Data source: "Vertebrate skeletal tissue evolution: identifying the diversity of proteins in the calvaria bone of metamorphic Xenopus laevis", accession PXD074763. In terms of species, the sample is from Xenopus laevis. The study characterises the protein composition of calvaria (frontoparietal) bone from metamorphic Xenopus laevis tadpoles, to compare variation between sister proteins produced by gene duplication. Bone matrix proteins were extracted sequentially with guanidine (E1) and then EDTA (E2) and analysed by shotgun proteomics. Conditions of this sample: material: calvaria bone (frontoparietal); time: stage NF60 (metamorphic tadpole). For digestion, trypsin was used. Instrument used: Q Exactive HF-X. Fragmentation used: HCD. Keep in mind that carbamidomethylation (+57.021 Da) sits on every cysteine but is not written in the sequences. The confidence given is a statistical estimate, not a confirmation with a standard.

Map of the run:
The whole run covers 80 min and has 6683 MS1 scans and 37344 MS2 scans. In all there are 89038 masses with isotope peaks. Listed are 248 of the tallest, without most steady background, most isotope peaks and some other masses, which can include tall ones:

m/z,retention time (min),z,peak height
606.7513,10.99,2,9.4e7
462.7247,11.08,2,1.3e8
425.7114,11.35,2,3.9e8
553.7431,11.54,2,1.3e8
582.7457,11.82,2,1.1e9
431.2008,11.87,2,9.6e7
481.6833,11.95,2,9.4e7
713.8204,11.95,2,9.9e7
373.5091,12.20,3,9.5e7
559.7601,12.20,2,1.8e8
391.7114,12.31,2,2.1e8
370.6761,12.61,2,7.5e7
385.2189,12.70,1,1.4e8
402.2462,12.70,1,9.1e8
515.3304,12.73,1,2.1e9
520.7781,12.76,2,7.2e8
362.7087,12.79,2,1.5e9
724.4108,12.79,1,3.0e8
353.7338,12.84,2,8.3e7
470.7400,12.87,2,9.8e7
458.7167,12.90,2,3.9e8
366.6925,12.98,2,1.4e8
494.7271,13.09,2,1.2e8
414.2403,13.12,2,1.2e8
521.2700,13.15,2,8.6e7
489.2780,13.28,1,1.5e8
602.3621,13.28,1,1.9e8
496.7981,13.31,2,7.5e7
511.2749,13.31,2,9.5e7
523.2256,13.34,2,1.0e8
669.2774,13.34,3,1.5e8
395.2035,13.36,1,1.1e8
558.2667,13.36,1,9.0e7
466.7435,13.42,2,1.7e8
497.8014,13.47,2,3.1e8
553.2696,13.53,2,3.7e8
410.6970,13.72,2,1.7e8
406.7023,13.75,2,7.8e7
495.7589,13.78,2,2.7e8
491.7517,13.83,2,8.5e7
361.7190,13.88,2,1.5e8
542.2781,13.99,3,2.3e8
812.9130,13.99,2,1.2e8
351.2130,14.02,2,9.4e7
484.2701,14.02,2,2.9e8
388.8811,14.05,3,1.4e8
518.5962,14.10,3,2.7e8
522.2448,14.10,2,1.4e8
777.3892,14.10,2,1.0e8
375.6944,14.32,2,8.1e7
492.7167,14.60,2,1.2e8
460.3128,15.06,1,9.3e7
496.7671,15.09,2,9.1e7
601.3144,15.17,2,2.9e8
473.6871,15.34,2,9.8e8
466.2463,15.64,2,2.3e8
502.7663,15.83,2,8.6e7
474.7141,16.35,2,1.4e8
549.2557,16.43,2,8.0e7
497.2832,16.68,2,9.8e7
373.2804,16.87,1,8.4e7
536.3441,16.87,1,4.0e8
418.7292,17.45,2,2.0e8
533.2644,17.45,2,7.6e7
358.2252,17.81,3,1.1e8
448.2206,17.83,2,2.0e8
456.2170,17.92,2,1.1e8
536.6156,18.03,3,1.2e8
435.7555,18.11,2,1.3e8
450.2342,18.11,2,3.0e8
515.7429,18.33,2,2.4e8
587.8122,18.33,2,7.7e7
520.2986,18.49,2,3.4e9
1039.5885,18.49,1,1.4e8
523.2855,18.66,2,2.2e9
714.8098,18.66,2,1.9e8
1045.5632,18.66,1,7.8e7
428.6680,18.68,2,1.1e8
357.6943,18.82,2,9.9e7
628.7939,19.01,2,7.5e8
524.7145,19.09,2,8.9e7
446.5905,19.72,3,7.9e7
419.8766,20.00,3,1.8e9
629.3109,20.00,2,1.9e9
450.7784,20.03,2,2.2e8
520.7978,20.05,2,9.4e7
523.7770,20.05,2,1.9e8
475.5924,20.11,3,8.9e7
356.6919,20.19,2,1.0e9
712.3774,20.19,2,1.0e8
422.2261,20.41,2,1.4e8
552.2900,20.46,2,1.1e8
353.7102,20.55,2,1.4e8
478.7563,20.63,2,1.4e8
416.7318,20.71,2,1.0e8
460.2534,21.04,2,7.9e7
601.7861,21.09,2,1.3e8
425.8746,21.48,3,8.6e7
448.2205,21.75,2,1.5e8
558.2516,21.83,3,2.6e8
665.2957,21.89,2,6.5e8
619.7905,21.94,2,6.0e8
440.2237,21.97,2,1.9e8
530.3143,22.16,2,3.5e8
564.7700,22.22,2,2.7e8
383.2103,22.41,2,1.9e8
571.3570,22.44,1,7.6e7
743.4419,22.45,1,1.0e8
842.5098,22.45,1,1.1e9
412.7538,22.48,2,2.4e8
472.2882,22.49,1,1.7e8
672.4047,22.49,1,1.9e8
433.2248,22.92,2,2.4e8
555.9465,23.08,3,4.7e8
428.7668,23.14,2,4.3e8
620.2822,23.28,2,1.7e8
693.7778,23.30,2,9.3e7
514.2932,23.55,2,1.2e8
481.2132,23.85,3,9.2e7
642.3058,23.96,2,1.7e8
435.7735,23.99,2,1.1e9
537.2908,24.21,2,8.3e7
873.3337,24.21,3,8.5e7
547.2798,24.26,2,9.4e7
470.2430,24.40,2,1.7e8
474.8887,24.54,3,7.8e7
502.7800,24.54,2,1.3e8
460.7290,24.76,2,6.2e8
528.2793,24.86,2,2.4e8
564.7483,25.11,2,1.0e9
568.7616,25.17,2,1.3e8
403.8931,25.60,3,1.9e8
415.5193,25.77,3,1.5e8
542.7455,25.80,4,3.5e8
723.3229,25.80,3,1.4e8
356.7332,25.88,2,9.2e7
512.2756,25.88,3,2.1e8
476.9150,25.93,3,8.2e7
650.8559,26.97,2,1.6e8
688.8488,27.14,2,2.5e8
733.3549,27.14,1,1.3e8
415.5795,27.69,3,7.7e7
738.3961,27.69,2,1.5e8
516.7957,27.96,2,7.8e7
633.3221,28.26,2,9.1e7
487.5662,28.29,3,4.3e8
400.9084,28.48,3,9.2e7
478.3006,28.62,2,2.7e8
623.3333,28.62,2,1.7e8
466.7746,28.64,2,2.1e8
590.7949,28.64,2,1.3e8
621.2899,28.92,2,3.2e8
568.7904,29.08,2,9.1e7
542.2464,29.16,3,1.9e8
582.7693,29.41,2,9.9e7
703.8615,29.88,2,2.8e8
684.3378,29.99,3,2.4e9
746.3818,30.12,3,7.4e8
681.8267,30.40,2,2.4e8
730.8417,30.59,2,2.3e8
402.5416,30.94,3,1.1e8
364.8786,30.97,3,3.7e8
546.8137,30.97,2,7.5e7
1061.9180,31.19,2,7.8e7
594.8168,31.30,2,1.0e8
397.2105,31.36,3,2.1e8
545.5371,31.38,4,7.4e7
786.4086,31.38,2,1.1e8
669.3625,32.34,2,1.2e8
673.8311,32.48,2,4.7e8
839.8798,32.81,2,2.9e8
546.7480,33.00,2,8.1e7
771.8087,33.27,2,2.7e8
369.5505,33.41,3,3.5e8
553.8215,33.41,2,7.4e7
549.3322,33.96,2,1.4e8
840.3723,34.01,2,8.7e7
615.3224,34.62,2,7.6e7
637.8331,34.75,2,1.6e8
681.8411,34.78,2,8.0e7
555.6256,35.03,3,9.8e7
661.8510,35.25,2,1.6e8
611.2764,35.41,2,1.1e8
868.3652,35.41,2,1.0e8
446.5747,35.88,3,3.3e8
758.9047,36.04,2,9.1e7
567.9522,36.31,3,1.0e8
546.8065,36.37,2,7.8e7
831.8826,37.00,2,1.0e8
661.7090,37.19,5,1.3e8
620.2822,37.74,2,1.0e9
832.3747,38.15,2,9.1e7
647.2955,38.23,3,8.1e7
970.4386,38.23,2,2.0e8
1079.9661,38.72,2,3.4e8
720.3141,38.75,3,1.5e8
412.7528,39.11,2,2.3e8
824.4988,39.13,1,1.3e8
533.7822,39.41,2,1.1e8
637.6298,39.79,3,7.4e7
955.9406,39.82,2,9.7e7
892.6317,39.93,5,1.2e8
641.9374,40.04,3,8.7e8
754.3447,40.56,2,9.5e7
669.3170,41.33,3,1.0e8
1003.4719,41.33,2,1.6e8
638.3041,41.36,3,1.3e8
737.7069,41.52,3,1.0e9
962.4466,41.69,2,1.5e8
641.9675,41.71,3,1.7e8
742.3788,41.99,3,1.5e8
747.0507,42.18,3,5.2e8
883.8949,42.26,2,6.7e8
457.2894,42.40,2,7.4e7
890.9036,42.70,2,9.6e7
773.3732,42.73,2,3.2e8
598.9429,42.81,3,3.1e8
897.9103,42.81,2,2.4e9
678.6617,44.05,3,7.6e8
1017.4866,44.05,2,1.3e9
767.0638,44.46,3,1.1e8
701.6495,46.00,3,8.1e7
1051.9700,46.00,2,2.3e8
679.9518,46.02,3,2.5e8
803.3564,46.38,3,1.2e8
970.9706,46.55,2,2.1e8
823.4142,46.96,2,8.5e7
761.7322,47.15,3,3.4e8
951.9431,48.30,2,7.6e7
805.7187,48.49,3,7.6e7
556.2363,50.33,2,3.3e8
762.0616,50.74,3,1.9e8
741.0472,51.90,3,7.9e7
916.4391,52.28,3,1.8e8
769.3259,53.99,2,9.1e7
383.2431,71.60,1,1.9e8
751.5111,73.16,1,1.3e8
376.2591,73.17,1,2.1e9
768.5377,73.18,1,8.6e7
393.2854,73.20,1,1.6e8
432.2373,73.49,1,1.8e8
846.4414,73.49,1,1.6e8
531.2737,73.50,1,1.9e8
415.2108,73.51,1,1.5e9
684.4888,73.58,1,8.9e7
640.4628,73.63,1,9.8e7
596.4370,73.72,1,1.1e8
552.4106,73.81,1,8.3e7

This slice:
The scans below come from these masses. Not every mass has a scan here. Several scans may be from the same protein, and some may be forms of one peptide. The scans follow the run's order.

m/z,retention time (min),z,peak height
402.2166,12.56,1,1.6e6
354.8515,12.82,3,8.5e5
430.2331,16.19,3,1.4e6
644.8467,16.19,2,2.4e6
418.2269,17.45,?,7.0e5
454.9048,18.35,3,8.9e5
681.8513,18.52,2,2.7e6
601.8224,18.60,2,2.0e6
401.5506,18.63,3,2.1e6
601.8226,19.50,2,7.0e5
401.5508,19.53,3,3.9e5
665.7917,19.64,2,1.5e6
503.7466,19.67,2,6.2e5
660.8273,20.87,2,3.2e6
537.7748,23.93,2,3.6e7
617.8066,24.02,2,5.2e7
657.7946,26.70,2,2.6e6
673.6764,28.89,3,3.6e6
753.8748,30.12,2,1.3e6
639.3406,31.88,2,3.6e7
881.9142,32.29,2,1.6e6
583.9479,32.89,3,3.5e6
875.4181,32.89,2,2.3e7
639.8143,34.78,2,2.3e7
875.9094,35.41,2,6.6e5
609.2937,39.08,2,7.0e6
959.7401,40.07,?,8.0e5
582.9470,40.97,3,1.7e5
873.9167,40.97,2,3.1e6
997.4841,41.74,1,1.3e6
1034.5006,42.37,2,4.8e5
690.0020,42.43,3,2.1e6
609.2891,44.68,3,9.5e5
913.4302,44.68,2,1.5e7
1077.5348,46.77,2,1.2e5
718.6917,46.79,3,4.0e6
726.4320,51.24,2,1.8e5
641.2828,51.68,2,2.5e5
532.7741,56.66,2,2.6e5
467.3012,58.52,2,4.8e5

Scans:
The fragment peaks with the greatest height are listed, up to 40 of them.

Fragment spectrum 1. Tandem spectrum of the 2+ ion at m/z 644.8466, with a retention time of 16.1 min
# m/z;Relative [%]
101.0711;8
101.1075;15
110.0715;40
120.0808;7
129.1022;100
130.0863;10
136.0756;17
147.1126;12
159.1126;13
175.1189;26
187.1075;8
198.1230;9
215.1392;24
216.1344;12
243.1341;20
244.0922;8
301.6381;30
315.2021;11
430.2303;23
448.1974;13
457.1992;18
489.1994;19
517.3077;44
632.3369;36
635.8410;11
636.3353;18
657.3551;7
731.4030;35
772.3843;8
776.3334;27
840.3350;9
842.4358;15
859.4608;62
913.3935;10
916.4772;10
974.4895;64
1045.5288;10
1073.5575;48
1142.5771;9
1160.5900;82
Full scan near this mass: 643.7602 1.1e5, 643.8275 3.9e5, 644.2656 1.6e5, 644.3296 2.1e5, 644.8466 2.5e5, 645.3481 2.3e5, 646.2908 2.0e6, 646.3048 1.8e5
Identified fragments: y1 +R at 175.12; y4 +TQI at 517.31; y5 +D at 632.34; y6 +V at 731.40; y7 +Q at 859.46; y8 +D at 974.49; y9 +V at 1073.56; y10 +S at 1160.59; b2 +KS at 216.13; b3 +V at 315.20; b4 +D at 430.23; b6 +QV at 657.36; b7 +D at 772.38; y7-NH3 at 842.44; y10-H2O at 1142.58; b2-H2O at 198.12; a1 at 101.11; precursor-H2O^2 at 635.84; precursor-NH3^2 at 636.34; internal SV-CO at 159.11; internal SV at 187.11; internal DQ at 244.09; Imm-Q at 101.07
First choice: KSVDQVDTQIR, 99%

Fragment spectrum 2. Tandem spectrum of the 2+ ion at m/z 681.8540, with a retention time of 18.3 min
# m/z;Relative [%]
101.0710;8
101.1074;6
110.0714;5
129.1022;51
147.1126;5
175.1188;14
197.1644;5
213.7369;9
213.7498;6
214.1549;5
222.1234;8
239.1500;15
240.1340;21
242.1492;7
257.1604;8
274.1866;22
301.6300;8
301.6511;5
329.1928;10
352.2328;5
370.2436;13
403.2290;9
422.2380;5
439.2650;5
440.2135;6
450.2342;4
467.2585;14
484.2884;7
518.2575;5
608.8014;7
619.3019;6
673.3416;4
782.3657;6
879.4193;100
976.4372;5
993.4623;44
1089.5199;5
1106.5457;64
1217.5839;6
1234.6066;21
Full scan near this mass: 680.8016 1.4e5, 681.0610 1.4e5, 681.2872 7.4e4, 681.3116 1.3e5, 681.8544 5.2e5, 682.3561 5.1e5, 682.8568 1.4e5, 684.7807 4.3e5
Identified fragments: y1 +R at 175.12; y2 +V at 274.19; y3 +E at 403.23; y4 +D at 518.26; y5 +T at 619.30; y6 +Y at 782.37; y7 +P at 879.42; y7^2 at 440.21; y8 +N at 993.46; y9 +L at 1106.55; y10 +Q at 1234.61; b2 +KQ at 257.16; b3 +L at 370.24; b4 +N at 484.29; b9 at 1089.52; y8-NH3 at 976.44; y10-NH3 at 1217.58; y10-H2O^2 at 608.80; b2-H2O at 239.15; b2-NH3 at 240.13; b3-H2O at 352.23; b4-NH3 at 467.26; a1 at 101.11; precursor-NH3^2 at 673.34; internal QL-CO at 214.15; internal QL at 242.15; Imm-Q at 101.07
First choice: KQLNPYTDEVR, 99%

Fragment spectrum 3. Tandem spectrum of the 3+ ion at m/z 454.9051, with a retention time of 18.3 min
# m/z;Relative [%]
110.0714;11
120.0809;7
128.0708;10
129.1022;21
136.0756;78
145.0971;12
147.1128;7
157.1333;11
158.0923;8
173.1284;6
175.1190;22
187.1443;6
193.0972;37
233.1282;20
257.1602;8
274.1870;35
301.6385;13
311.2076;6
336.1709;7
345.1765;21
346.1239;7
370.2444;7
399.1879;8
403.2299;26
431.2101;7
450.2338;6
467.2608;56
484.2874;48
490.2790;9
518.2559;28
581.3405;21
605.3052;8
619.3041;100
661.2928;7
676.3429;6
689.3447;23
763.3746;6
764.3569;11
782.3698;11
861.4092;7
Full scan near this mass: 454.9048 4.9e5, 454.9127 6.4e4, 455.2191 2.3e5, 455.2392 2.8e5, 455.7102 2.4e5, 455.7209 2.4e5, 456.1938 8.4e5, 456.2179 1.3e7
The same neutral mass as scan 2, in a different charge state and at about the same time. Recurring here: that scan's b3, b4, y1, y2, y3, y4, y5 and y6.
Identified fragments: y1 +R at 175.12; y2 +V at 274.19; y3 +E at 403.23; y4 +D at 518.26; y5 +T at 619.30; y6 +Y at 782.37; b2 +KQ at 257.16; b3 +L at 370.24; b4 +N at 484.29; b5 +P at 581.34; y1-NH3 at 158.09; y5-NH3^2 at 301.64; y6-H2O at 764.36; y7-H2O at 861.41; y7-H2O^2 at 431.21; b2-H2O^2 at 120.08; b4-NH3 at 467.26; internal TDE at 346.12; Imm-Y at 136.08
First choice: KQLNPYTDEVR, 99%

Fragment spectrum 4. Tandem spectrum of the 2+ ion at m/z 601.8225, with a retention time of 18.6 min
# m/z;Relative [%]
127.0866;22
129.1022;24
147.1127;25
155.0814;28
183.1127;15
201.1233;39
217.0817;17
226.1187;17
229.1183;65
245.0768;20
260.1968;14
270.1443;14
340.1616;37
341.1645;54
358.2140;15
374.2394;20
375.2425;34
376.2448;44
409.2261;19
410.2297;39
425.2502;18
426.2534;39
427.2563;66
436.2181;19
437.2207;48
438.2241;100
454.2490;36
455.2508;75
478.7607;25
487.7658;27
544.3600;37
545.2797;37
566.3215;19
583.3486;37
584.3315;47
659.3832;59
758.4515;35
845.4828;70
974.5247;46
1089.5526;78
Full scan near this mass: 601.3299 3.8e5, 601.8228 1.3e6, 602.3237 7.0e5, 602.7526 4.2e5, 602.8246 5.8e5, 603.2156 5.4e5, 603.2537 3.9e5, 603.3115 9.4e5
Identified fragments: y1 +K at 147.11; y4 +QLR at 544.36; y5 +D at 659.38; y6 +V at 758.45; y7 +S at 845.48; y8 +E at 974.52; y8^2 at 487.77; y9 +D at 1089.55; y9^2 at 545.28; b2 +ID at 229.12; y1-H2O at 129.10; y8-H2O^2 at 478.76; a2 at 201.12
First choice: IDESVDQLRK, 99%

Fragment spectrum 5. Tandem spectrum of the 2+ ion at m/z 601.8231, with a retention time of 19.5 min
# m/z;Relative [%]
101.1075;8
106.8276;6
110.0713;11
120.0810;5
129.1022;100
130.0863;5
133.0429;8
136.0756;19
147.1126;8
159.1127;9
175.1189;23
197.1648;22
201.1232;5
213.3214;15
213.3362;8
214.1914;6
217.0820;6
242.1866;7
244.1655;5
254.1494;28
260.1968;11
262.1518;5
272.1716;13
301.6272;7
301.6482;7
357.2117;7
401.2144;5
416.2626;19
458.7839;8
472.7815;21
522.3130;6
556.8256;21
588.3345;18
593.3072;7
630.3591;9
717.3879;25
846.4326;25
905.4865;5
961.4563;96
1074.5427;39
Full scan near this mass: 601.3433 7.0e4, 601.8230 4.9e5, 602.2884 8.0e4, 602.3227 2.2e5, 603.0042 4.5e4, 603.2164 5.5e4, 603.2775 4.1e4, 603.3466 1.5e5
Identified fragments: y1 +R at 175.12; y3 +QL at 416.26; y5 +VD at 630.36; y6 +S at 717.39; y7 +E at 846.43; y8 +D at 961.46; y9 +I at 1074.54; b2 +KI at 242.19; b3 +D at 357.21; a1 at 101.11; a2 at 214.19; precursor-NH3^2 at 593.31; internal ES at 217.08
First choice: KIDESVDQLR, 99%

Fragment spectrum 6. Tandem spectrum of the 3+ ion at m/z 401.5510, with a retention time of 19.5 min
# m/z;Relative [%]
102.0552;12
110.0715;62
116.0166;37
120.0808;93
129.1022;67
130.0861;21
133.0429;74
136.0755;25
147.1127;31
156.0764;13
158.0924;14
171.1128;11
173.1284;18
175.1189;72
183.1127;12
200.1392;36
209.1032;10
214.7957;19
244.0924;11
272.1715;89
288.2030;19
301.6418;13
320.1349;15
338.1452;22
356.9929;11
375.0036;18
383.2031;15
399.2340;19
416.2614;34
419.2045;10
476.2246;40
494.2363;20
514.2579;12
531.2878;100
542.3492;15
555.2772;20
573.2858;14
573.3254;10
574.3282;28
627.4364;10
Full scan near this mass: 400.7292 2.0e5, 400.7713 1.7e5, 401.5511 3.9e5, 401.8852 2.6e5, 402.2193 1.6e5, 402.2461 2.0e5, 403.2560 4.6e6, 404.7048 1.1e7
Identified fragments: y1 +R at 175.12; y2 +L at 288.20; y3 +Q at 416.26; y4 +D at 531.29; b5 at 573.29; y1-NH3 at 158.09; y3-NH3 at 399.23; y4-NH3 at 514.26; b5-H2O at 555.28; Imm-E at 102.06
First choice: KIDESVDQLR, 99%

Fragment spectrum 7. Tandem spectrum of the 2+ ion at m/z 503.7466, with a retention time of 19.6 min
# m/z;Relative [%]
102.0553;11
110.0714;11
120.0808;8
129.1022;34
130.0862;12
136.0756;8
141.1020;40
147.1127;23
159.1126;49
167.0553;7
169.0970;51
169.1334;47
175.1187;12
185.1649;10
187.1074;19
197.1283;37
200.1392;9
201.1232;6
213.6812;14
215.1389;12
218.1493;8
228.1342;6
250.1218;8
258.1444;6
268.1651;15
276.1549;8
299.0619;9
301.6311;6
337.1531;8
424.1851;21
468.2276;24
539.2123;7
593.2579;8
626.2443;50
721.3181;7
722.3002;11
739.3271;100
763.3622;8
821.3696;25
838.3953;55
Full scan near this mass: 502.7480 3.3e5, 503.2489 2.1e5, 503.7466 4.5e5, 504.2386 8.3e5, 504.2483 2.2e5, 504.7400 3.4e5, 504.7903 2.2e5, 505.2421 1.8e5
Identified fragments: y1 +K at 147.11; y2 +A at 218.15; y5 +EMD at 593.26; y6 +Q at 721.32; b2 +SV at 187.11; y1-H2O at 129.10; y1-NH3 at 130.09; y2-H2O at 200.14; y2-NH3 at 201.12; b2-H2O at 169.10; b3-H2O at 268.17; a2 at 159.11; Imm-E at 102.06
First choice: SVVQEMDAK, 99%

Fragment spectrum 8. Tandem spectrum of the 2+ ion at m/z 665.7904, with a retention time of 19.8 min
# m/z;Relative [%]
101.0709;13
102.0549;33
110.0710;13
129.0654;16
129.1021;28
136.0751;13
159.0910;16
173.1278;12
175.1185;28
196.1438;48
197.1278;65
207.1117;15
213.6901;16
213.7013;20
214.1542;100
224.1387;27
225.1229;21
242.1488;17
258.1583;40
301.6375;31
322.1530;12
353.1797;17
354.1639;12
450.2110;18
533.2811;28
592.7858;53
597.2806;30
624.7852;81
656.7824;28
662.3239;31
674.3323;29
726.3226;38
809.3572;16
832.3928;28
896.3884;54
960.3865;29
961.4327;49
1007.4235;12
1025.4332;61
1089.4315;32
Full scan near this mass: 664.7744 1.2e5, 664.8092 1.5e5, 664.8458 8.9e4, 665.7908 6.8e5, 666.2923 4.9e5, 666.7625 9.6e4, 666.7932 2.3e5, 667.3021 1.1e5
Identified fragments: y1 +R at 175.12; y2 +M[Oxidation] at 322.15; y3 +Q at 450.21; y4 +F at 597.28; y5 +E at 726.32; y7 +SM[Oxidation] at 960.39; y8 +E at 1089.43; b2 +QI at 242.15; y4-CH4SO at 533.28; y5-CH4SO at 662.32; y6-CH4SO at 809.36; y7-CH4SO at 896.39; y8-CH4SO at 1025.43; b2-H2O at 224.14; b2-NH3 at 225.12; b3-H2O at 353.18; b3-NH3 at 354.16; a1 at 101.07; a2 at 214.15; precursor-H2O^2 at 656.78; Imm-E at 102.05
First choice: QIESM[Oxidation]EFQM[Oxidation]R, 99%

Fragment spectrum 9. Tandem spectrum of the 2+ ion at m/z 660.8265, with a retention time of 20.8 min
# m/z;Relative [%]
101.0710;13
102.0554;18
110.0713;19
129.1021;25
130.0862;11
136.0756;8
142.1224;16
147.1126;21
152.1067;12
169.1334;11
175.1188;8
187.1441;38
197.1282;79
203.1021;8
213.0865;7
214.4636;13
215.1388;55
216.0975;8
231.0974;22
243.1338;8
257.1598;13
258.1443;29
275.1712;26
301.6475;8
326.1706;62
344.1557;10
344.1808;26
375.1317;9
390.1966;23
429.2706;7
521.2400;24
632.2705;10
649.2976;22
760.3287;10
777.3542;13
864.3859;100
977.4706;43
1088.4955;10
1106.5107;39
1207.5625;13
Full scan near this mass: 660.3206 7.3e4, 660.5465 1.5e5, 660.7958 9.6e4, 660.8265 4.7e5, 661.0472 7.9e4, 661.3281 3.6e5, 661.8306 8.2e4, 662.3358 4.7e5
Identified fragments: y1 +K at 147.11; y2 +Q at 275.17; y3 +D at 390.20; y4 +M at 521.24; y5 +Q at 649.30; y6 +Q at 777.35; y7 +S at 864.39; y8 +I at 977.47; y9 +E at 1106.51; y10 +T at 1207.56; b2 +LT at 215.14; b3 +E at 344.18; y1-H2O at 129.10; y1-NH3 at 130.09; y2-H2O at 257.16; y2-NH3 at 258.14; y5-NH3 at 632.27; y6-NH3 at 760.33; y9-H2O at 1088.50; b2-H2O at 197.13; b3-H2O at 326.17; a2 at 187.14; internal TE-CO at 203.10; internal TE-H2O at 213.09; internal SQ at 216.10; internal TE at 231.10; internal EI at 243.13; internal SQQ at 344.16; internal QMD at 375.13; Imm-Q at 101.07; Imm-E at 102.06
First choice: LTEISQQMDQK, 99%

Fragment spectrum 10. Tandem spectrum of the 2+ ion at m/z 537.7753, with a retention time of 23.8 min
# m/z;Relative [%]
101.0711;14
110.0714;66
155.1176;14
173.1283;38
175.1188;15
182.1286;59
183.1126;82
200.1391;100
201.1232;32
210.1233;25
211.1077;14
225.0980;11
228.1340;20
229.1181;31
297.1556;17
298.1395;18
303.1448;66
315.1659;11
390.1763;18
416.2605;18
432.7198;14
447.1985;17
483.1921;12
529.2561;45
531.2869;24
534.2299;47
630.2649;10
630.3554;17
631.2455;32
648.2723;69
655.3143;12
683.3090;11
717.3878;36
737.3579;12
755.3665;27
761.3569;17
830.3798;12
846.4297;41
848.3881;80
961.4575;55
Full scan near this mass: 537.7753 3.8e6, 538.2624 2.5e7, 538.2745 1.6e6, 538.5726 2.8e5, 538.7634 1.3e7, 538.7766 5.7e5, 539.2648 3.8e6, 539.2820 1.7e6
Against scan 4, the neutral mass is about 128.09 Da lighter. Recurring here: that scan's b2. Shifted by that mass: that scan's y4 to 416.26 (y3 here), y5 to 531.29 (y4 here), y6 to 630.36 (y5 here), y7 to 717.39 (y6 here), y8 to 846.43 (y7 here).
Identified fragments: y1 +R at 175.12; y3 +QL at 416.26; y4 +D at 531.29; y5 +V at 630.36; y6 +S at 717.39; y7 +E at 846.43; y8 +D at 961.46; b2 +ID at 229.12; b2-H2O at 211.11; a2 at 201.12; precursor-NH3^2 at 529.26; Imm-Q at 101.07
First choice: IDESVDQLR, 99%

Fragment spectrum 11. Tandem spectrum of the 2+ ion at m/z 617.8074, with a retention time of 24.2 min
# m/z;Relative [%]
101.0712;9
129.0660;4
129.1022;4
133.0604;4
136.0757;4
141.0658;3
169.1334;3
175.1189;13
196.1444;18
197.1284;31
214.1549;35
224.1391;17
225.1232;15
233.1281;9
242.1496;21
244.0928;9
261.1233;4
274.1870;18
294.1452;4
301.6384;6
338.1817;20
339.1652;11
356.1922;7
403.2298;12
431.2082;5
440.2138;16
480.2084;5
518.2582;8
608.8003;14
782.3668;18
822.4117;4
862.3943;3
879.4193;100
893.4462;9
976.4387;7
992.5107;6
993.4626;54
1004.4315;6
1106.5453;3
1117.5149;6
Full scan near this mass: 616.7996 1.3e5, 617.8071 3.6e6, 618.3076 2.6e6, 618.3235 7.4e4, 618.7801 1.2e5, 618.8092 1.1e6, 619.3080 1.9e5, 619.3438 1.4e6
Compared with scan 2, this peptide measures about 128.09 Da lighter. The peaks in common include scan 2's y2, y3, y4, y6, y7, y7^2, y8 and y9. Shifted by that mass: scan 2's b3 to 242.15 (b2 here), b4 to 356.19 (b3 here).
Identified fragments: y1 +R at 175.12; y2 +V at 274.19; y3 +E at 403.23; y4 +D at 518.26; y6 +YT at 782.37; y7 +P at 879.42; y7^2 at 440.21; y8 +N at 993.46; y9 +L at 1106.55; b2 +QL at 242.15; b3 +N at 356.19; y5-NH3^2 at 301.64; y7-NH3 at 862.39; y7-H2O^2 at 431.21; y8-NH3 at 976.44; b2-H2O at 224.14; b2-NH3 at 225.12; b3-H2O at 338.18; b3-NH3 at 339.17; a1 at 101.07; a2 at 214.15; precursor-H2O^2 at 608.80; internal PY-CO at 233.13; internal PY at 261.12; Imm-Y at 136.08
First choice: QLNPYTDEVR, 99%

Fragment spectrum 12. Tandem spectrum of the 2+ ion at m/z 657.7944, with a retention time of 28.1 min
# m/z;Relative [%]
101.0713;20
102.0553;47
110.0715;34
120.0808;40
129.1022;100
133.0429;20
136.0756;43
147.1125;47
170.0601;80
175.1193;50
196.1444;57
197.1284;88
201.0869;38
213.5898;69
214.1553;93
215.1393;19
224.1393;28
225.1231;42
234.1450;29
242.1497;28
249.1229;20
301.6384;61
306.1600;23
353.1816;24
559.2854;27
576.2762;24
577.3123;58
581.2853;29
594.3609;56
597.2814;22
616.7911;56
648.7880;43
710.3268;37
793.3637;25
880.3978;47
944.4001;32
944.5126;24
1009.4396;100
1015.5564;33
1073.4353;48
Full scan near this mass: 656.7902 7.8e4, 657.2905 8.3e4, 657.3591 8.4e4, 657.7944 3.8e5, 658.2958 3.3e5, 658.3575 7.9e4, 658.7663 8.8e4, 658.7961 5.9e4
Against scan 8, the neutral mass is about 15.99 Da lighter. Shared peaks include that scan's b2 and y1. Moved by the same mass: that scan's y2 to 306.16, y4 to 581.29, y5 to 710.33, y7 to 944.40, y8 to 1073.44.
Identified fragments: y1 +R at 175.12; y2 +M at 306.16; y4 +FQ at 581.29; y5 +E at 710.33; y7 +SM[Oxidation] at 944.40; y8 +E at 1073.44; b2 +QI at 242.15; b8 at 1009.44; y6-CH4SO at 793.36; y7-CH4SO at 880.40; b2-H2O at 224.14; b2-NH3 at 225.12; b3-H2O at 353.18; a1 at 101.07; a2 at 214.16; precursor-H2O^2 at 648.79; Imm-E at 102.06; Imm-F at 120.08
First choice: QIESM[Oxidation]EFQMR, 99%

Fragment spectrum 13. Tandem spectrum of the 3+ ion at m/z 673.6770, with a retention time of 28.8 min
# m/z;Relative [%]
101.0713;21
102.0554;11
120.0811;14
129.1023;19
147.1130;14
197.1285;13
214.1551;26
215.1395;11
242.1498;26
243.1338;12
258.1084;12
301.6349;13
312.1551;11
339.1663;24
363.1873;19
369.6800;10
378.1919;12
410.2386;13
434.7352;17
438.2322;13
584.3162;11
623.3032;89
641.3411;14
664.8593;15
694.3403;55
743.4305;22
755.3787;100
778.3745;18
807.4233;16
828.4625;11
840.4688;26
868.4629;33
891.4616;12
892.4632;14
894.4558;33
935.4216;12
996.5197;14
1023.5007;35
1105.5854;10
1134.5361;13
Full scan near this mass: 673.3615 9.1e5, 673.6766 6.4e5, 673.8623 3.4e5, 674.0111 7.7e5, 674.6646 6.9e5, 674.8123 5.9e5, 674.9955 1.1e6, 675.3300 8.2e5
Identified fragments: y1 +K at 147.11; y3 +SE at 363.19; y5 +PY at 623.30; y5^2 at 312.16; y6 +A at 694.34; y7 +L at 807.42; y8 +S at 894.46; y9 +E at 1023.50; b5 at 584.32; b6 +G at 641.34; b7 +N at 755.38; b7^2 at 378.19; b8 +L at 868.46; b8^2 at 434.74; b9 +Q at 996.52; y1-H2O at 129.10; y10-NH3 at 1134.54; b7-NH3^2 at 369.68; a8 at 840.47; internal LQ-CO at 214.16; internal LQ at 242.15; internal QE at 258.11; Imm-Q at 101.07; Imm-E at 102.06
First choice: IRENAGNLQESLAPYSEK, 99%

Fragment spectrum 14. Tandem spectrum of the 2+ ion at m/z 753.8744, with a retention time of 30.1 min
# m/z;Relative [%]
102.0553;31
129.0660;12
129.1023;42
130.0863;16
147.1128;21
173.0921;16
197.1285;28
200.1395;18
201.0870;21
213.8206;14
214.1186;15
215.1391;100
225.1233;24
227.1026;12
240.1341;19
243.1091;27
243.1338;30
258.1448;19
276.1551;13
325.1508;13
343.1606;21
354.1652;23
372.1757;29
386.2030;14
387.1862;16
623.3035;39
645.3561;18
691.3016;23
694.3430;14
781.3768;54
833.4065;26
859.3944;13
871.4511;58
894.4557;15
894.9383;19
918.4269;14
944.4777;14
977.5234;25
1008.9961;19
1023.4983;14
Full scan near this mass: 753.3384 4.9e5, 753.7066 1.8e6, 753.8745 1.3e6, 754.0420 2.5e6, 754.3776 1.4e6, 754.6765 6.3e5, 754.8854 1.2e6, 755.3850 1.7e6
Against scan 13, this peptide measures about 512.27 Da lighter. Recurring here: scan 13's y1, y5, y6, y8 and y9. Shifted by that mass: scan 13's b6 to 129.07 (b2 here), b7 to 243.11 (b3 here).
Identified fragments: y1 +K at 147.11; y2 +E at 276.16; y5 +PYS at 623.30; y6 +A at 694.34; y8 +SL at 894.46; y9 +E at 1023.50; b2 +AG at 129.07; b3 +N at 243.11; y1-H2O at 129.10; y1-NH3 at 130.09; y2-H2O at 258.14; Imm-E at 102.06
First choice: AGNLQESLAPYSEK, 98%

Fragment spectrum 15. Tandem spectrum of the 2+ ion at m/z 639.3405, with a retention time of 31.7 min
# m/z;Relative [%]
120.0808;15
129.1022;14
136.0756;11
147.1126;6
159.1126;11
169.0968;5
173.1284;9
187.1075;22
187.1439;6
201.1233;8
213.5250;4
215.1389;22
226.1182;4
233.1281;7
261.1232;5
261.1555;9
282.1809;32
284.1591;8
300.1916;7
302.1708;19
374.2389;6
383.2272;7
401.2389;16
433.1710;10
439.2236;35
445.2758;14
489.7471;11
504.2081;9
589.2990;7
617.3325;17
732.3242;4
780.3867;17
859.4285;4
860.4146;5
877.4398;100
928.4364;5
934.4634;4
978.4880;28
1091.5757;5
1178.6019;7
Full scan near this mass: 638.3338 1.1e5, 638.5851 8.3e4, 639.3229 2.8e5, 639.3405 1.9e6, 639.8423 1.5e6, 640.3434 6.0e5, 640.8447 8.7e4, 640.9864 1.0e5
Identified fragments: y1 +K at 147.11; y2 +N at 261.16; y3 +L at 374.24; y4 +A at 445.28; y7 +YGD at 780.39; y8 +P at 877.44; y8^2 at 439.22; y9 +T at 978.49; y9^2 at 489.75; y10 +I at 1091.58; y11 +S at 1178.60; b2 +VS at 187.11; b3 +I at 300.19; b4 +T at 401.24; y1-H2O at 129.10; y8-H2O at 859.43; y8-NH3 at 860.41; b2-H2O at 169.10; b3-H2O at 282.18; b4-H2O at 383.23; a2 at 159.11; internal SI-CO at 173.13; internal IT-CO at 187.14; internal SI at 201.12; internal IT at 215.14; internal PY-CO at 233.13; internal PY at 261.12; internal SIT-H2O at 284.16; internal SIT at 302.17; internal PYGD at 433.17; internal PYGDA at 504.21; Imm-Y at 136.08
First choice: VSITPYGDALNK, 99%

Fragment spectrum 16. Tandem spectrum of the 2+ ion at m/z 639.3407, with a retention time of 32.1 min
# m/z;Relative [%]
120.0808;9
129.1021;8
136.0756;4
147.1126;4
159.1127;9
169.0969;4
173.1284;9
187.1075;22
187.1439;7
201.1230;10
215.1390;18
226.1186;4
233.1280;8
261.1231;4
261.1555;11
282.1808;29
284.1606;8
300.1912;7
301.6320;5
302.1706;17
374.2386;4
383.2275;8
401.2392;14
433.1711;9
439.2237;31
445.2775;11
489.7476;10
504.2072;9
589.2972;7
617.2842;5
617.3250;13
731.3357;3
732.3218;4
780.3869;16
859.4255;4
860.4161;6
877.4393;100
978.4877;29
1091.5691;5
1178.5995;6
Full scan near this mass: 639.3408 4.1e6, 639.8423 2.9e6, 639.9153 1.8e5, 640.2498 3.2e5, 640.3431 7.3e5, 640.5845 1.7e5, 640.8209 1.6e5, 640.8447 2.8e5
The same precursor as scan 15 and at about the same time. Shared peaks include scan 15's y4, y7, y8, y8^2, y9, y9^2, y10 and y11.
Identified fragments: y1 +K at 147.11; y2 +N at 261.16; y3 +L at 374.24; y4 +A at 445.28; y6 +GD at 617.33; y7 +Y at 780.39; y8 +P at 877.44; y8^2 at 439.22; y9 +T at 978.49; y9^2 at 489.75; y10 +I at 1091.57; y11 +S at 1178.60; b2 +VS at 187.11; b3 +I at 300.19; b4 +T at 401.24; y1-H2O at 129.10; y8-H2O at 859.43; y8-NH3 at 860.42; b2-H2O at 169.10; b3-H2O at 282.18; b4-H2O at 383.23; a2 at 159.11; internal SI-CO at 173.13; internal IT-CO at 187.14; internal SI at 201.12; internal IT at 215.14; internal PY-CO at 233.13; internal PY at 261.12; internal SIT-H2O at 284.16; internal SIT at 302.17; internal PYGD at 433.17; internal PYGDA at 504.21; Imm-Y at 136.08
First choice: VSITPYGDALNK, 99%

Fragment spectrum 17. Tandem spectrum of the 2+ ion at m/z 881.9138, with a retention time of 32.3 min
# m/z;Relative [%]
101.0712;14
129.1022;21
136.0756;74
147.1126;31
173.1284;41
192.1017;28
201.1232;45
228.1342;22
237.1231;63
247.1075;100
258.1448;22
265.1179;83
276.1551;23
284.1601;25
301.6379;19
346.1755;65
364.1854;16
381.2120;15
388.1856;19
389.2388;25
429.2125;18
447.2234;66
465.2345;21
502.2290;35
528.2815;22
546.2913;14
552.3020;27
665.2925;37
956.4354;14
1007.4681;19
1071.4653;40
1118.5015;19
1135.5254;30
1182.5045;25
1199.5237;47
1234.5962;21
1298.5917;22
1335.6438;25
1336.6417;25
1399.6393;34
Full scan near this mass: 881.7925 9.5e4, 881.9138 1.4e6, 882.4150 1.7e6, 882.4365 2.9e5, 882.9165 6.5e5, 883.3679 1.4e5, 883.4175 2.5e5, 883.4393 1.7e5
Identified fragments: y1 +K at 147.11; y2 +E at 276.16; y3 +L at 389.24; y4 +Y at 552.30; y7 +QM[Oxidation]E at 956.44; y8 +D at 1071.47; y9 +Q at 1199.52; y10 +V at 1298.59; y11 +T at 1399.64; b2 +YT at 265.12; b3 +V at 364.19; b4 +T at 465.23; y1-H2O at 129.10; y2-H2O at 258.14; y8-CH4SO at 1007.47; y9-CH4SO at 1135.53; y9-NH3 at 1182.50; y10-CH4SO at 1234.60; y11-CH4SO at 1335.64; b2-H2O at 247.11; b3-H2O at 346.18; b4-H2O at 447.22; b5-H2O at 546.29; a2 at 237.12; internal TV-CO at 173.13; internal TV at 201.12; internal VQ at 228.13; Imm-Q at 101.07; Imm-Y at 136.08; y11-CH4SO 13C at 1336.64
First choice: YTVTVQDQM[Oxidation]EYLEK, 99%

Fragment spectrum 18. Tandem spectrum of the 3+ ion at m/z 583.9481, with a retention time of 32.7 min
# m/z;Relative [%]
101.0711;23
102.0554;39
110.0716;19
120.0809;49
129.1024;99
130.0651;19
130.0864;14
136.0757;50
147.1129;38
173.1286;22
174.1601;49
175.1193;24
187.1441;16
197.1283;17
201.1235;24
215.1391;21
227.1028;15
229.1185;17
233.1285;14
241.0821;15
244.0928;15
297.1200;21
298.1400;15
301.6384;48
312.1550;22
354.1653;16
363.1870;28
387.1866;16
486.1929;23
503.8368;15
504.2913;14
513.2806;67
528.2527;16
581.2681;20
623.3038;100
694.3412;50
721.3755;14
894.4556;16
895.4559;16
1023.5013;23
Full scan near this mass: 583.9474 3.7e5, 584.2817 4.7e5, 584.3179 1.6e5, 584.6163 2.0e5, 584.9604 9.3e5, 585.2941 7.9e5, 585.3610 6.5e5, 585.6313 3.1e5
Against scan 14, the neutral mass is about 243.09 Da heavier. Recurring here: that scan's y1, y5, y6, y8 and y9. Shifted by that mass: scan 14's b3 to 486.19 (b5 here).
Identified fragments: y1 +K at 147.11; y3 +SE at 363.19; y5 +PY at 623.30; y5^2 at 312.16; y6 +A at 694.34; y8 +SL at 894.46; y9 +E at 1023.50; b2 +EN at 244.09; b5 +AGN at 486.19; y1-H2O at 129.10; y1-NH3 at 130.09; b3-H2O at 297.12; b6-H2O at 581.27; a1 at 102.06; internal SL-CO at 173.13; internal SL at 201.12; Imm-Q at 101.07; Imm-Y at 136.08; y8 13C at 895.46
First choice: ENAGNLQESLAPYSEK, 99%

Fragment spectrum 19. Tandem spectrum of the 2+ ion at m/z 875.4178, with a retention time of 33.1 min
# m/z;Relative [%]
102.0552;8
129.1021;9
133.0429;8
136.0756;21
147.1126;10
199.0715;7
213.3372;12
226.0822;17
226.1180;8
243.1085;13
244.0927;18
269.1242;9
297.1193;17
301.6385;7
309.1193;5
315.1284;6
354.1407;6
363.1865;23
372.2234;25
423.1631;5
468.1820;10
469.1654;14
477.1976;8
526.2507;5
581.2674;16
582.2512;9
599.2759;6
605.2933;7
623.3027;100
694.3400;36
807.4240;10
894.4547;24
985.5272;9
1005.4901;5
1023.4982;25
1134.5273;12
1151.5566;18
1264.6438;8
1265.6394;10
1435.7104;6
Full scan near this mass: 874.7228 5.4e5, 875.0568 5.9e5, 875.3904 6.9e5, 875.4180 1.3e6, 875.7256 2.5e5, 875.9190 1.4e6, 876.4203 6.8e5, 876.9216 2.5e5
The same neutral mass as scan 18, at another charge and at about the same time. The peaks in common include that scan's b2, y1, y3, y5, y6, y8 and y9.
Identified fragments: y1 +K at 147.11; y3 +SE at 363.19; y4 +Y at 526.25; y5 +P at 623.30; y6 +A at 694.34; y7 +L at 807.42; y8 +S at 894.45; y9 +E at 1023.50; y10 +Q at 1151.56; y11 +L at 1264.64; y13 +GN at 1435.71; b2 +EN at 244.09; b3 +A at 315.13; b6 +GNL at 599.28; y1-H2O at 129.10; y5-H2O at 605.29; y9-H2O at 1005.49; y10-NH3 at 1134.53; b2-H2O at 226.08; b3-H2O at 297.12; b4-H2O at 354.14; b5-H2O at 468.18; b5-NH3 at 469.17; b6-H2O at 581.27; b6-NH3 at 582.25; a1 at 102.06; internal NAG at 243.11; internal PYSE at 477.20; Imm-Y at 136.08; y11 13C at 1265.64
First choice: ENAGNLQESLAPYSEK, 99%

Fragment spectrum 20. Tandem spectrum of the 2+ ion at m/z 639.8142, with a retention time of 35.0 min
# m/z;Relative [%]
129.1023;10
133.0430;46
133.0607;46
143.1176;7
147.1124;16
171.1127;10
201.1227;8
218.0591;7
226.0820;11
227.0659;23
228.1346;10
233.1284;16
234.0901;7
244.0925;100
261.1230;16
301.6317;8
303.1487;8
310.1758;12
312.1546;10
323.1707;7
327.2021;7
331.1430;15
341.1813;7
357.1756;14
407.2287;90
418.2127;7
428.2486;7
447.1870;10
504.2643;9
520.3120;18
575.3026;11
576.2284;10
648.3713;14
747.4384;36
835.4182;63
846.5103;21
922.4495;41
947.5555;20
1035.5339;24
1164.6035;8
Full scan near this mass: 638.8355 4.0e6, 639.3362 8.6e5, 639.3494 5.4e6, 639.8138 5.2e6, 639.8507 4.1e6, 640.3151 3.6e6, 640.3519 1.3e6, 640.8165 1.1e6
Identified fragments: y1 +K at 147.11; y4 +DEL at 504.26; y5 +A at 575.30; y7 +PY at 835.42; y7^2 at 418.21; y8 +S at 922.45; y9 +L at 1035.53; b2 +DQ at 244.09; b3 +L at 357.18; y1-H2O at 129.10; b2-H2O at 226.08; b2-NH3 at 227.07; internal PYAD at 447.19; internal PYADE at 576.23
First choice: DQLSPYADELK, 99%

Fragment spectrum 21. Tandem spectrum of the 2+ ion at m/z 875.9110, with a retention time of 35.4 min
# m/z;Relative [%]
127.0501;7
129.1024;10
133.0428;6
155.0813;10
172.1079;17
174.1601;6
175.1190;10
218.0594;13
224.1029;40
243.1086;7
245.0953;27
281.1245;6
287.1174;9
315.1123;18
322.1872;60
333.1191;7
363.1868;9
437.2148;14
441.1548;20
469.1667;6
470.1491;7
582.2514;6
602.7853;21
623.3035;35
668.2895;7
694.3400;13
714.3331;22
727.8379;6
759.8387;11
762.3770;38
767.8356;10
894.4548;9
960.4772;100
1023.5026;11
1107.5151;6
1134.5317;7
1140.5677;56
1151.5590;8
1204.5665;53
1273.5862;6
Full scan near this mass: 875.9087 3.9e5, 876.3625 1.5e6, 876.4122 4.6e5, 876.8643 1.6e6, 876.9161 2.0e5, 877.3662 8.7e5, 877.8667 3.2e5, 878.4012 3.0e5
Relative to scan 18, this peptide measures about 0.98 Da heavier. Recurring here: that scan's y3, y5, y6, y8 and y9.
Identified fragments: y3 +SEK at 363.19; y5 +PY at 623.30; y6 +A at 694.34; y8 +SL at 894.45; y9 +E at 1023.50; y10 +Q at 1151.56; y1-H2O at 129.10; y10-NH3 at 1134.53; b5-H2O at 469.17; b5-NH3 at 470.15; b6-H2O at 582.25
First choice: EN[Deamidated]AGNLQESLAPYSEK, 70%; or ENAGN[Deamidated]LQESLAPYSEK, 20%

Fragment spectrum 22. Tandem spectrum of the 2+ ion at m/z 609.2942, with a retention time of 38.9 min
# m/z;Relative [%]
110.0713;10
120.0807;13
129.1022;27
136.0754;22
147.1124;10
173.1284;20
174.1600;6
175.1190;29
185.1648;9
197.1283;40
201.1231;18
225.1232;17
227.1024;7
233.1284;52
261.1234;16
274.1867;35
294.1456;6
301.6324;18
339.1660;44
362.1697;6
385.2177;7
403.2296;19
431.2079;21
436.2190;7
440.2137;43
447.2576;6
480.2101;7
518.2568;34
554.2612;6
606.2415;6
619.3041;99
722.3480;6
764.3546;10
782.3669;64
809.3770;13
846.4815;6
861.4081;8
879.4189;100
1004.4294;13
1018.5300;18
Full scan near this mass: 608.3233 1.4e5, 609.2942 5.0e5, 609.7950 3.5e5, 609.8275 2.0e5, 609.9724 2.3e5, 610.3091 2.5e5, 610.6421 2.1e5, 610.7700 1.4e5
Compared with scan 11, the neutral mass is about 17.03 Da lighter. Recurring here: that scan's y1, y2, y3, y4, y6, y7 and y7^2. Shifted by that mass: that scan's b2 to 225.12, b3 to 339.17.
Identified fragments: y1 +R at 175.12; y2 +V at 274.19; y3 +E at 403.23; y4 +D at 518.26; y5 +T at 619.30; y6 +Y at 782.37; y7 +P at 879.42; y7^2 at 440.21; b2 +[Gln->pyro-Glu]-QL at 225.12; b3 +N at 339.17; b4 +P at 436.22; y3-H2O at 385.22; y6-H2O at 764.35; y7-H2O at 861.41; y7-H2O^2 at 431.21; a2 at 197.13; internal PY-CO at 233.13; internal PY at 261.12; internal PYT at 362.17; internal PYTDE at 606.24; Imm-Y at 136.08
First choice: [Gln->pyro-Glu]-QLNPYTDEVR, 99%

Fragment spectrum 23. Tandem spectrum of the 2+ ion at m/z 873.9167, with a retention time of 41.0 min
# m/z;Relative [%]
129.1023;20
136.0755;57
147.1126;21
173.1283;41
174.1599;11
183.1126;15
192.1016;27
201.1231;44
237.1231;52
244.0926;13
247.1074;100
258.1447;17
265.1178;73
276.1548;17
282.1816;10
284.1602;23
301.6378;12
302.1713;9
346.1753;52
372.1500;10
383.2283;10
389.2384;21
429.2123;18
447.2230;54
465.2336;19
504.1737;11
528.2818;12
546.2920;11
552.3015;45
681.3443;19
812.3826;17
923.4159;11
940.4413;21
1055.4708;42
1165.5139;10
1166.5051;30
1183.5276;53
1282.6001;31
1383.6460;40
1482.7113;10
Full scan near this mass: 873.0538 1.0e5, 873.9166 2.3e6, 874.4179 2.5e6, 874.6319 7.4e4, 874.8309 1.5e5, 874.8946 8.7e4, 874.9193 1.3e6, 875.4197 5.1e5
Relative to scan 17, the neutral mass is about 15.99 Da lighter. The peaks in common include scan 17's b2, b4, y1, y2, y3 and y4. Moved by the same mass: that scan's y7 to 940.44, y8 to 1055.47, y9 to 1183.53, y10 to 1282.60, y11 to 1383.65.
Identified fragments: y1 +K at 147.11; y2 +E at 276.15; y3 +L at 389.24; y4 +Y at 552.30; y5 +E at 681.34; y6 +M at 812.38; y7 +Q at 940.44; y8 +D at 1055.47; y9 +Q at 1183.53; y10 +V at 1282.60; y11 +T at 1383.65; y12 +V at 1482.71; b2 +YT at 265.12; b4 +VT at 465.23; y1-H2O at 129.10; y2-H2O at 258.14; y7-NH3 at 923.42; y9-H2O at 1165.51; y9-NH3 at 1166.51; b2-H2O at 247.11; b3-H2O at 346.18; b4-H2O at 447.22; b5-H2O at 546.29; a2 at 237.12; internal TV-CO at 173.13; internal TV-H2O at 183.11; internal TV at 201.12; internal QD at 244.09; internal TVT-H2O at 284.16; internal TVT at 302.17; internal QDQ at 372.15; internal DQME at 504.17; Imm-Y at 136.08
First choice: YTVTVQDQMEYLEK, 99%

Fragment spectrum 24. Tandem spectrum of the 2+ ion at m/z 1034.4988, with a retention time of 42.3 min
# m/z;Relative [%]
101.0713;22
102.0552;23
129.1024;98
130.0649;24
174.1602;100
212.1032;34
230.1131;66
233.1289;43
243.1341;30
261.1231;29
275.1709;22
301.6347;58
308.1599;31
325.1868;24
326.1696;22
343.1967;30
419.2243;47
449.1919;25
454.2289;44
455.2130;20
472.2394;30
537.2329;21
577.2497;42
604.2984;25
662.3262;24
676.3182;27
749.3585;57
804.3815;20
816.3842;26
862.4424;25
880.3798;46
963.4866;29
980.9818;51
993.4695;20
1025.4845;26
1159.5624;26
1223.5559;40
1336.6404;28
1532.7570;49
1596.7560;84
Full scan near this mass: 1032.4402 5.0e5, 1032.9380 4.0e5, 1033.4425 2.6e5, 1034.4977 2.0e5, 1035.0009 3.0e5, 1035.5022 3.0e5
Identified fragments: y2 +QK at 275.17; y4 +M[Oxidation]D at 537.23; y7 +SQQ at 880.38; y8 +I at 993.47; y10 +TE at 1223.56; y11 +L at 1336.64; y13 +PY at 1596.76; b2 +QT at 230.11; b3 +L at 343.20; b4 +E at 472.24; y1-H2O at 129.10; y7-CH4SO at 816.38; y10-CH4SO at 1159.56; y13-CH4SO at 1532.76; b2-H2O at 212.10; b3-H2O at 325.19; b3-NH3 at 326.17; b4-H2O at 454.23; b4-NH3 at 455.21; a1 at 101.07; precursor-H2O^2 at 1025.48; internal PYLTE at 604.30; Imm-E at 102.06
First choice: QTLEPYLTEISQQM[Oxidation]DQK, 99%

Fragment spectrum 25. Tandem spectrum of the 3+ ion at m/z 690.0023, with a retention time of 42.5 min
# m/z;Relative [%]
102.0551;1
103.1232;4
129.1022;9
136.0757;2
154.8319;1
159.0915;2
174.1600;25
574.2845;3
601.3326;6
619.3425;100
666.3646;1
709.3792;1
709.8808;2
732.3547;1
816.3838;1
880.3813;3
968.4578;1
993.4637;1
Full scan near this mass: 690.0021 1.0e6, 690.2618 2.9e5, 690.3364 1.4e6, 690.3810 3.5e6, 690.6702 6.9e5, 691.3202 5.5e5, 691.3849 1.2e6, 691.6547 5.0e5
Identified fragments: y7 at 880.38; y8 +I at 993.46; b6 at 732.35; y1-H2O at 129.10; y7-CH4SO at 816.38; Imm-E at 102.06; Imm-Y at 136.08
First choice: QTLEPYLTEISQQM[Oxidation]DQK, 60%

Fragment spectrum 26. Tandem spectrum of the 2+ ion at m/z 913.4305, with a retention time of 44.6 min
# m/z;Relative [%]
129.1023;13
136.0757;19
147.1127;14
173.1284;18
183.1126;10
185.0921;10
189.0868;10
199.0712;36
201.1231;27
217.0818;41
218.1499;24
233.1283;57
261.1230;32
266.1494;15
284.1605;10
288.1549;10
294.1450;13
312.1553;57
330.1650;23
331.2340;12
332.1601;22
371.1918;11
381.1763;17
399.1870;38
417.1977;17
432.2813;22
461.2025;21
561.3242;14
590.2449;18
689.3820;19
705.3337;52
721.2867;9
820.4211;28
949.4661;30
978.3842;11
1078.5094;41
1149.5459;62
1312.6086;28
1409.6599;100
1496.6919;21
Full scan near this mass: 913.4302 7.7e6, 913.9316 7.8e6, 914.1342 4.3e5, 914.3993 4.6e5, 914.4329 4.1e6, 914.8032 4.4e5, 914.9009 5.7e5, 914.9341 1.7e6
Identified fragments: y1 +K at 147.11; y2 +A at 218.15; y3 +L at 331.23; y4 +T at 432.28; y5 +E at 561.32; y6 +Q at 689.38; y7 +M at 820.42; y8 +E at 949.47; y9 +E at 1078.51; y10 +A at 1149.55; y11 +Y at 1312.61; y12 +P at 1409.66; y12^2 at 705.33; y13 +S at 1496.69; b2 +ES at 217.08; b3 +L at 330.17; b4 +S at 417.20; y1-H2O at 129.10; y2-NH3 at 201.12; b2-H2O at 199.07; b3-H2O at 312.16; b4-H2O at 399.19; a2 at 189.09; internal SP at 185.09; internal PY-CO at 233.13; internal PY at 261.12; internal SLS at 288.15; internal PYA at 332.16; internal PYAE at 461.20; internal PYAEE at 590.24; internal PYAEEM at 721.29; Imm-Y at 136.08
First choice: ESLSPYAEEMQETLAK, 99%

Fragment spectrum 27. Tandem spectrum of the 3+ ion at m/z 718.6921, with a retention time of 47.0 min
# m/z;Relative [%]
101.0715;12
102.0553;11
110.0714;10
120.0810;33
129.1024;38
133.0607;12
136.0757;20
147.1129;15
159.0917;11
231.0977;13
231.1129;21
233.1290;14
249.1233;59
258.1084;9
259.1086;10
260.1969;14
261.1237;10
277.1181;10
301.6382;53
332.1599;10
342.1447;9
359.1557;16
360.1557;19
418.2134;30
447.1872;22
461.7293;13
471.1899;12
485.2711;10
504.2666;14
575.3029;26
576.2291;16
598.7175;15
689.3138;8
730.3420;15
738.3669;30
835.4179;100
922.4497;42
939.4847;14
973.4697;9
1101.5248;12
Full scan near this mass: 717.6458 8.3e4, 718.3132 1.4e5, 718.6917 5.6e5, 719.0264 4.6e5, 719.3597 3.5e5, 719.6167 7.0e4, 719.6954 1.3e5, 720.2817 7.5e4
Against scan 20, the neutral mass is about 875.44 Da heavier. The peaks in common include that scan's y1, y4, y5, y7, y7^2 and y8.
Identified fragments: y1 +K at 147.11; y2 +L at 260.20; y4 +DE at 504.27; y5 +A at 575.30; y6 +Y at 738.37; y7 +P at 835.42; y7^2 at 418.21; y8 +S at 922.45; y8^2 at 461.73; y16^2 at 939.48; b2 +EF at 277.12; y1-H2O at 129.10; b2-H2O at 259.11; b3-H2O at 360.16; b6-H2O at 730.34; b8-H2O at 973.47; b9-H2O at 1101.52; a1 at 102.06; a2 at 249.12; internal TE at 231.10; internal PY-CO at 233.13; internal EQ at 258.11; internal PY at 261.12; internal PYA at 332.16; internal TEQ at 359.16; internal PYAD at 447.19; internal QLKD at 485.27; internal PYADE at 576.23; internal PYADEL at 689.31; Imm-Q at 101.07; Imm-F at 120.08; Imm-Y at 136.08
First choice: EFTEQLKDQLSPYADELK, 90%

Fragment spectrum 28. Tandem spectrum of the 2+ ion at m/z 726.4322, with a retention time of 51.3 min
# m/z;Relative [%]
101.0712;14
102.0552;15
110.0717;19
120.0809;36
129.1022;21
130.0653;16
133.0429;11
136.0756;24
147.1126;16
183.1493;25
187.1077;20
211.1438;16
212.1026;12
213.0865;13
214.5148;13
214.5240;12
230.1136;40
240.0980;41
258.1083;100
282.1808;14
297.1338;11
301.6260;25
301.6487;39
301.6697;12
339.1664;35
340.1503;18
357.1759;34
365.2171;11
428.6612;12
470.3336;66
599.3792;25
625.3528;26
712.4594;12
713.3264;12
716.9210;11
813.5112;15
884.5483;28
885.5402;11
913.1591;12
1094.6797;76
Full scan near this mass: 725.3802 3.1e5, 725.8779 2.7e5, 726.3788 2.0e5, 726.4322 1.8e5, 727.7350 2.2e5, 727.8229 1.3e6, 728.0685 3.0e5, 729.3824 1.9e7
Identified fragments: y1 +K at 147.11; y4 +PLL at 470.33; y5 +E at 599.38; y6 +I at 712.46; y7 +T at 813.51; y8 +A at 884.55; y10 +PL at 1094.68; b2 +QE at 258.11; b3 +V at 357.18; y1-H2O at 129.10; b2-H2O at 240.10; b3-H2O at 339.17; b3-NH3 at 340.15; a1 at 101.07; a2 at 230.11; precursor-H2O^2 at 716.92; internal PL-CO at 183.15; internal PL at 211.14; internal PLA at 282.18; internal PLATIE at 625.35; Imm-E at 102.06
First choice: QEVPLATIEPLLK isolated at M+1, 99%

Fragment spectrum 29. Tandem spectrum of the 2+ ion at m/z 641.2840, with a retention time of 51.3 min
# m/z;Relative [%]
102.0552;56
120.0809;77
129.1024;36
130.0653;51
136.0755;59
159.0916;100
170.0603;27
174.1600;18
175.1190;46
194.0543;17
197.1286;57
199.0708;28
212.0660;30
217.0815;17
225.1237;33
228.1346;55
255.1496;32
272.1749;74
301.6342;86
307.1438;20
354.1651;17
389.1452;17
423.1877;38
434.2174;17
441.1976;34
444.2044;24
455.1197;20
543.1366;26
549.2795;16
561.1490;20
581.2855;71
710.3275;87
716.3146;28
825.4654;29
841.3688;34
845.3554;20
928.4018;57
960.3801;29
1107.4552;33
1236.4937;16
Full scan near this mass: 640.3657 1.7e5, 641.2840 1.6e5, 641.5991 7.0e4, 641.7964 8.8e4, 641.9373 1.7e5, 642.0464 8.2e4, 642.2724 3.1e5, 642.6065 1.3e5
Against scan 12, the neutral mass is about 33.02 Da lighter. The peaks in common include that scan's y1, y4 and y5.
Identified fragments: y1 +R at 175.12; y3 +QM at 434.22; y4 +F at 581.29; y5 +E at 710.33; y6 +M at 841.37; y7 +S at 928.40; b2 +[Gln->pyro-Glu]-QI at 225.12; b3 +E at 354.17; b4 +S at 441.20; b9 at 1107.46; b4-H2O at 423.19; a2 at 197.13; Imm-E at 102.06; Imm-F at 120.08
First choice: [Gln->pyro-Glu]-QIESMEFQMR, 99%

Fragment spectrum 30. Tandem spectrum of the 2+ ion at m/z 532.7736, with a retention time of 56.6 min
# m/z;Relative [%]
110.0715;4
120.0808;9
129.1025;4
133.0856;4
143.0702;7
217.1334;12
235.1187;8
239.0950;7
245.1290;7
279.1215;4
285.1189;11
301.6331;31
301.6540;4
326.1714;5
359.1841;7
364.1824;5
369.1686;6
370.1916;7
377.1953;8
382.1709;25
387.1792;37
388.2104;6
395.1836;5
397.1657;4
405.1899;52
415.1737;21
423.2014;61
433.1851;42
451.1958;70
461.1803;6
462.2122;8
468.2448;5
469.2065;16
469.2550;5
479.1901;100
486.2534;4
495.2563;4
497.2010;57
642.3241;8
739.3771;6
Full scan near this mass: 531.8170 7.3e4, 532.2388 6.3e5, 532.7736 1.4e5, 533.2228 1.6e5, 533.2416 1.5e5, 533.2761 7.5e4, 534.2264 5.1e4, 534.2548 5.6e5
Identified fragments: -
First choice: not identified

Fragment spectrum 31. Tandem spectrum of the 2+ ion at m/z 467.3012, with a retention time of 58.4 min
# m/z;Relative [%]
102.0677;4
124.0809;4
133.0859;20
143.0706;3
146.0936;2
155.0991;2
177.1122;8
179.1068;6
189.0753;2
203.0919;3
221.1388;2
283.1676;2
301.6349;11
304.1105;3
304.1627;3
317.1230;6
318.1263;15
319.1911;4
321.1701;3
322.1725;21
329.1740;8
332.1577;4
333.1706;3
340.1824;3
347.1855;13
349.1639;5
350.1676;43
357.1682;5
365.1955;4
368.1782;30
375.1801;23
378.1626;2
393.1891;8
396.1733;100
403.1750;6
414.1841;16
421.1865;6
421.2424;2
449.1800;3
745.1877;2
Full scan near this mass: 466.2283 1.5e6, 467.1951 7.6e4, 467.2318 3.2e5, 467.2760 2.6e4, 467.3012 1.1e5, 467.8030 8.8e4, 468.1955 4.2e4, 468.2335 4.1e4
Identified fragments: -
First choice: unknown

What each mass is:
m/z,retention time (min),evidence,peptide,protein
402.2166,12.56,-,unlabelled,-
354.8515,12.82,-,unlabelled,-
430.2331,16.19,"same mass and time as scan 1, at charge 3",KSVDQVDTQIR,Apolipoprotein A-IV (Q640E4)
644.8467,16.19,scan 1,KSVDQVDTQIR,Apolipoprotein A-IV (Q640E4)
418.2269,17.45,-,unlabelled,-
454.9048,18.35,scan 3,KQLNPYTDEVR,Apolipoprotein A-IV (Q640E4)
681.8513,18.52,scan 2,KQLNPYTDEVR,Apolipoprotein A-IV (Q640E4)
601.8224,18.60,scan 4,IDESVDQLRK,Apolipoprotein A-IV (Q640E4)
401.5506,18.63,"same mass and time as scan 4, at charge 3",IDESVDQLRK,Apolipoprotein A-IV (Q640E4)
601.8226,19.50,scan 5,KIDESVDQLR,Apolipoprotein A-IV (Q640E4)
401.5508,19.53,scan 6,KIDESVDQLR,Apolipoprotein A-IV (Q640E4)
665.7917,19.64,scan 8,QIESM[Oxidation]EFQM[Oxidation]R,Apolipoprotein A-IV (Q640E4)
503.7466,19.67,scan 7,SVVQEMDAK,Apolipoprotein A-IV (Q640E4)
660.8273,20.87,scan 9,LTEISQQMDQK,Apolipoprotein A-IV (Q640E4)
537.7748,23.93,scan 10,IDESVDQLR,Apolipoprotein A-IV (Q640E4)
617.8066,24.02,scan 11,QLNPYTDEVR,Apolipoprotein A-IV (Q640E4)
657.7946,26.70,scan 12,QIESM[Oxidation]EFQMR,Apolipoprotein A-IV (Q640E4)
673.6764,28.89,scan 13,IRENAGNLQESLAPYSEK,Apolipoprotein A-IV (Q640E4)
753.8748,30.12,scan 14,AGNLQESLAPYSEK,Apolipoprotein A-IV (Q640E4)
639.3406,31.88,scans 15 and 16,VSITPYGDALNK,Apolipoprotein A-IV (Q640E4)
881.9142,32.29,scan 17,YTVTVQDQM[Oxidation]EYLEK,Apolipoprotein A-IV (Q640E4)
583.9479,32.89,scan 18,ENAGNLQESLAPYSEK,Apolipoprotein A-IV (Q640E4)
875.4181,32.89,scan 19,ENAGNLQESLAPYSEK,Apolipoprotein A-IV (Q640E4)
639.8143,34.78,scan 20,DQLSPYADELK,Apolipoprotein A-IV (Q640E4)
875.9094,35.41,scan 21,EN[Deamidated]AGNLQESLAPYSEK (site uncertain),Apolipoprotein A-IV (Q640E4)
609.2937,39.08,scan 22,[Gln->pyro-Glu]-QLNPYTDEVR,Apolipoprotein A-IV (Q640E4)
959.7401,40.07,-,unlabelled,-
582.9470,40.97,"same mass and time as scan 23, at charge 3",YTVTVQDQMEYLEK,Apolipoprotein A-IV (Q640E4)
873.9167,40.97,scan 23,YTVTVQDQMEYLEK,Apolipoprotein A-IV (Q640E4)
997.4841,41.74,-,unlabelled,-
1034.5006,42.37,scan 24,QTLEPYLTEISQQM[Oxidation]DQK,Apolipoprotein A-IV (Q640E4)
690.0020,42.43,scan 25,QTLEPYLTEISQQM[Oxidation]DQK (uncertain),"Apolipoprotein A-IV (Q640E4), if the peptide is right"
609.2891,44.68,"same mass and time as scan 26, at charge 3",ESLSPYAEEMQETLAK,Apolipoprotein A-IV (Q640E4)
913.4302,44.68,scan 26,ESLSPYAEEMQETLAK,Apolipoprotein A-IV (Q640E4)
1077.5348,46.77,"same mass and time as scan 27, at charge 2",EFTEQLKDQLSPYADELK,Apolipoprotein A-IV (Q640E4)
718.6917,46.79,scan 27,EFTEQLKDQLSPYADELK,Apolipoprotein A-IV (Q640E4)
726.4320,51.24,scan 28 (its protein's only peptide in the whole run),QEVPLATIEPLLK isolated at M+1,serpini1.S (rests on one peptide)
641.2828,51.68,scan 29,[Gln->pyro-Glu]-QIESMEFQMR,Apolipoprotein A-IV (Q640E4)
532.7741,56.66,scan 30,unlabelled,-
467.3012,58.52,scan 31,unlabelled,-

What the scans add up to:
- Scans 1, 2, 3, 4, 5, 6, 7, 8, 9, 10, 11, 12, 13, 14, 15, 16, 17, 18, 19, 20, 21, 22, 23, 24, 26, 27 and 29: 18 peptides of Apolipoprotein A-IV (LOC494693, Q640E4). These scans cover residues 159-185, 189-209, 221-275, 287-303, 309-320 and 336-349 of its 369 residues. Scan 25 may belong here too.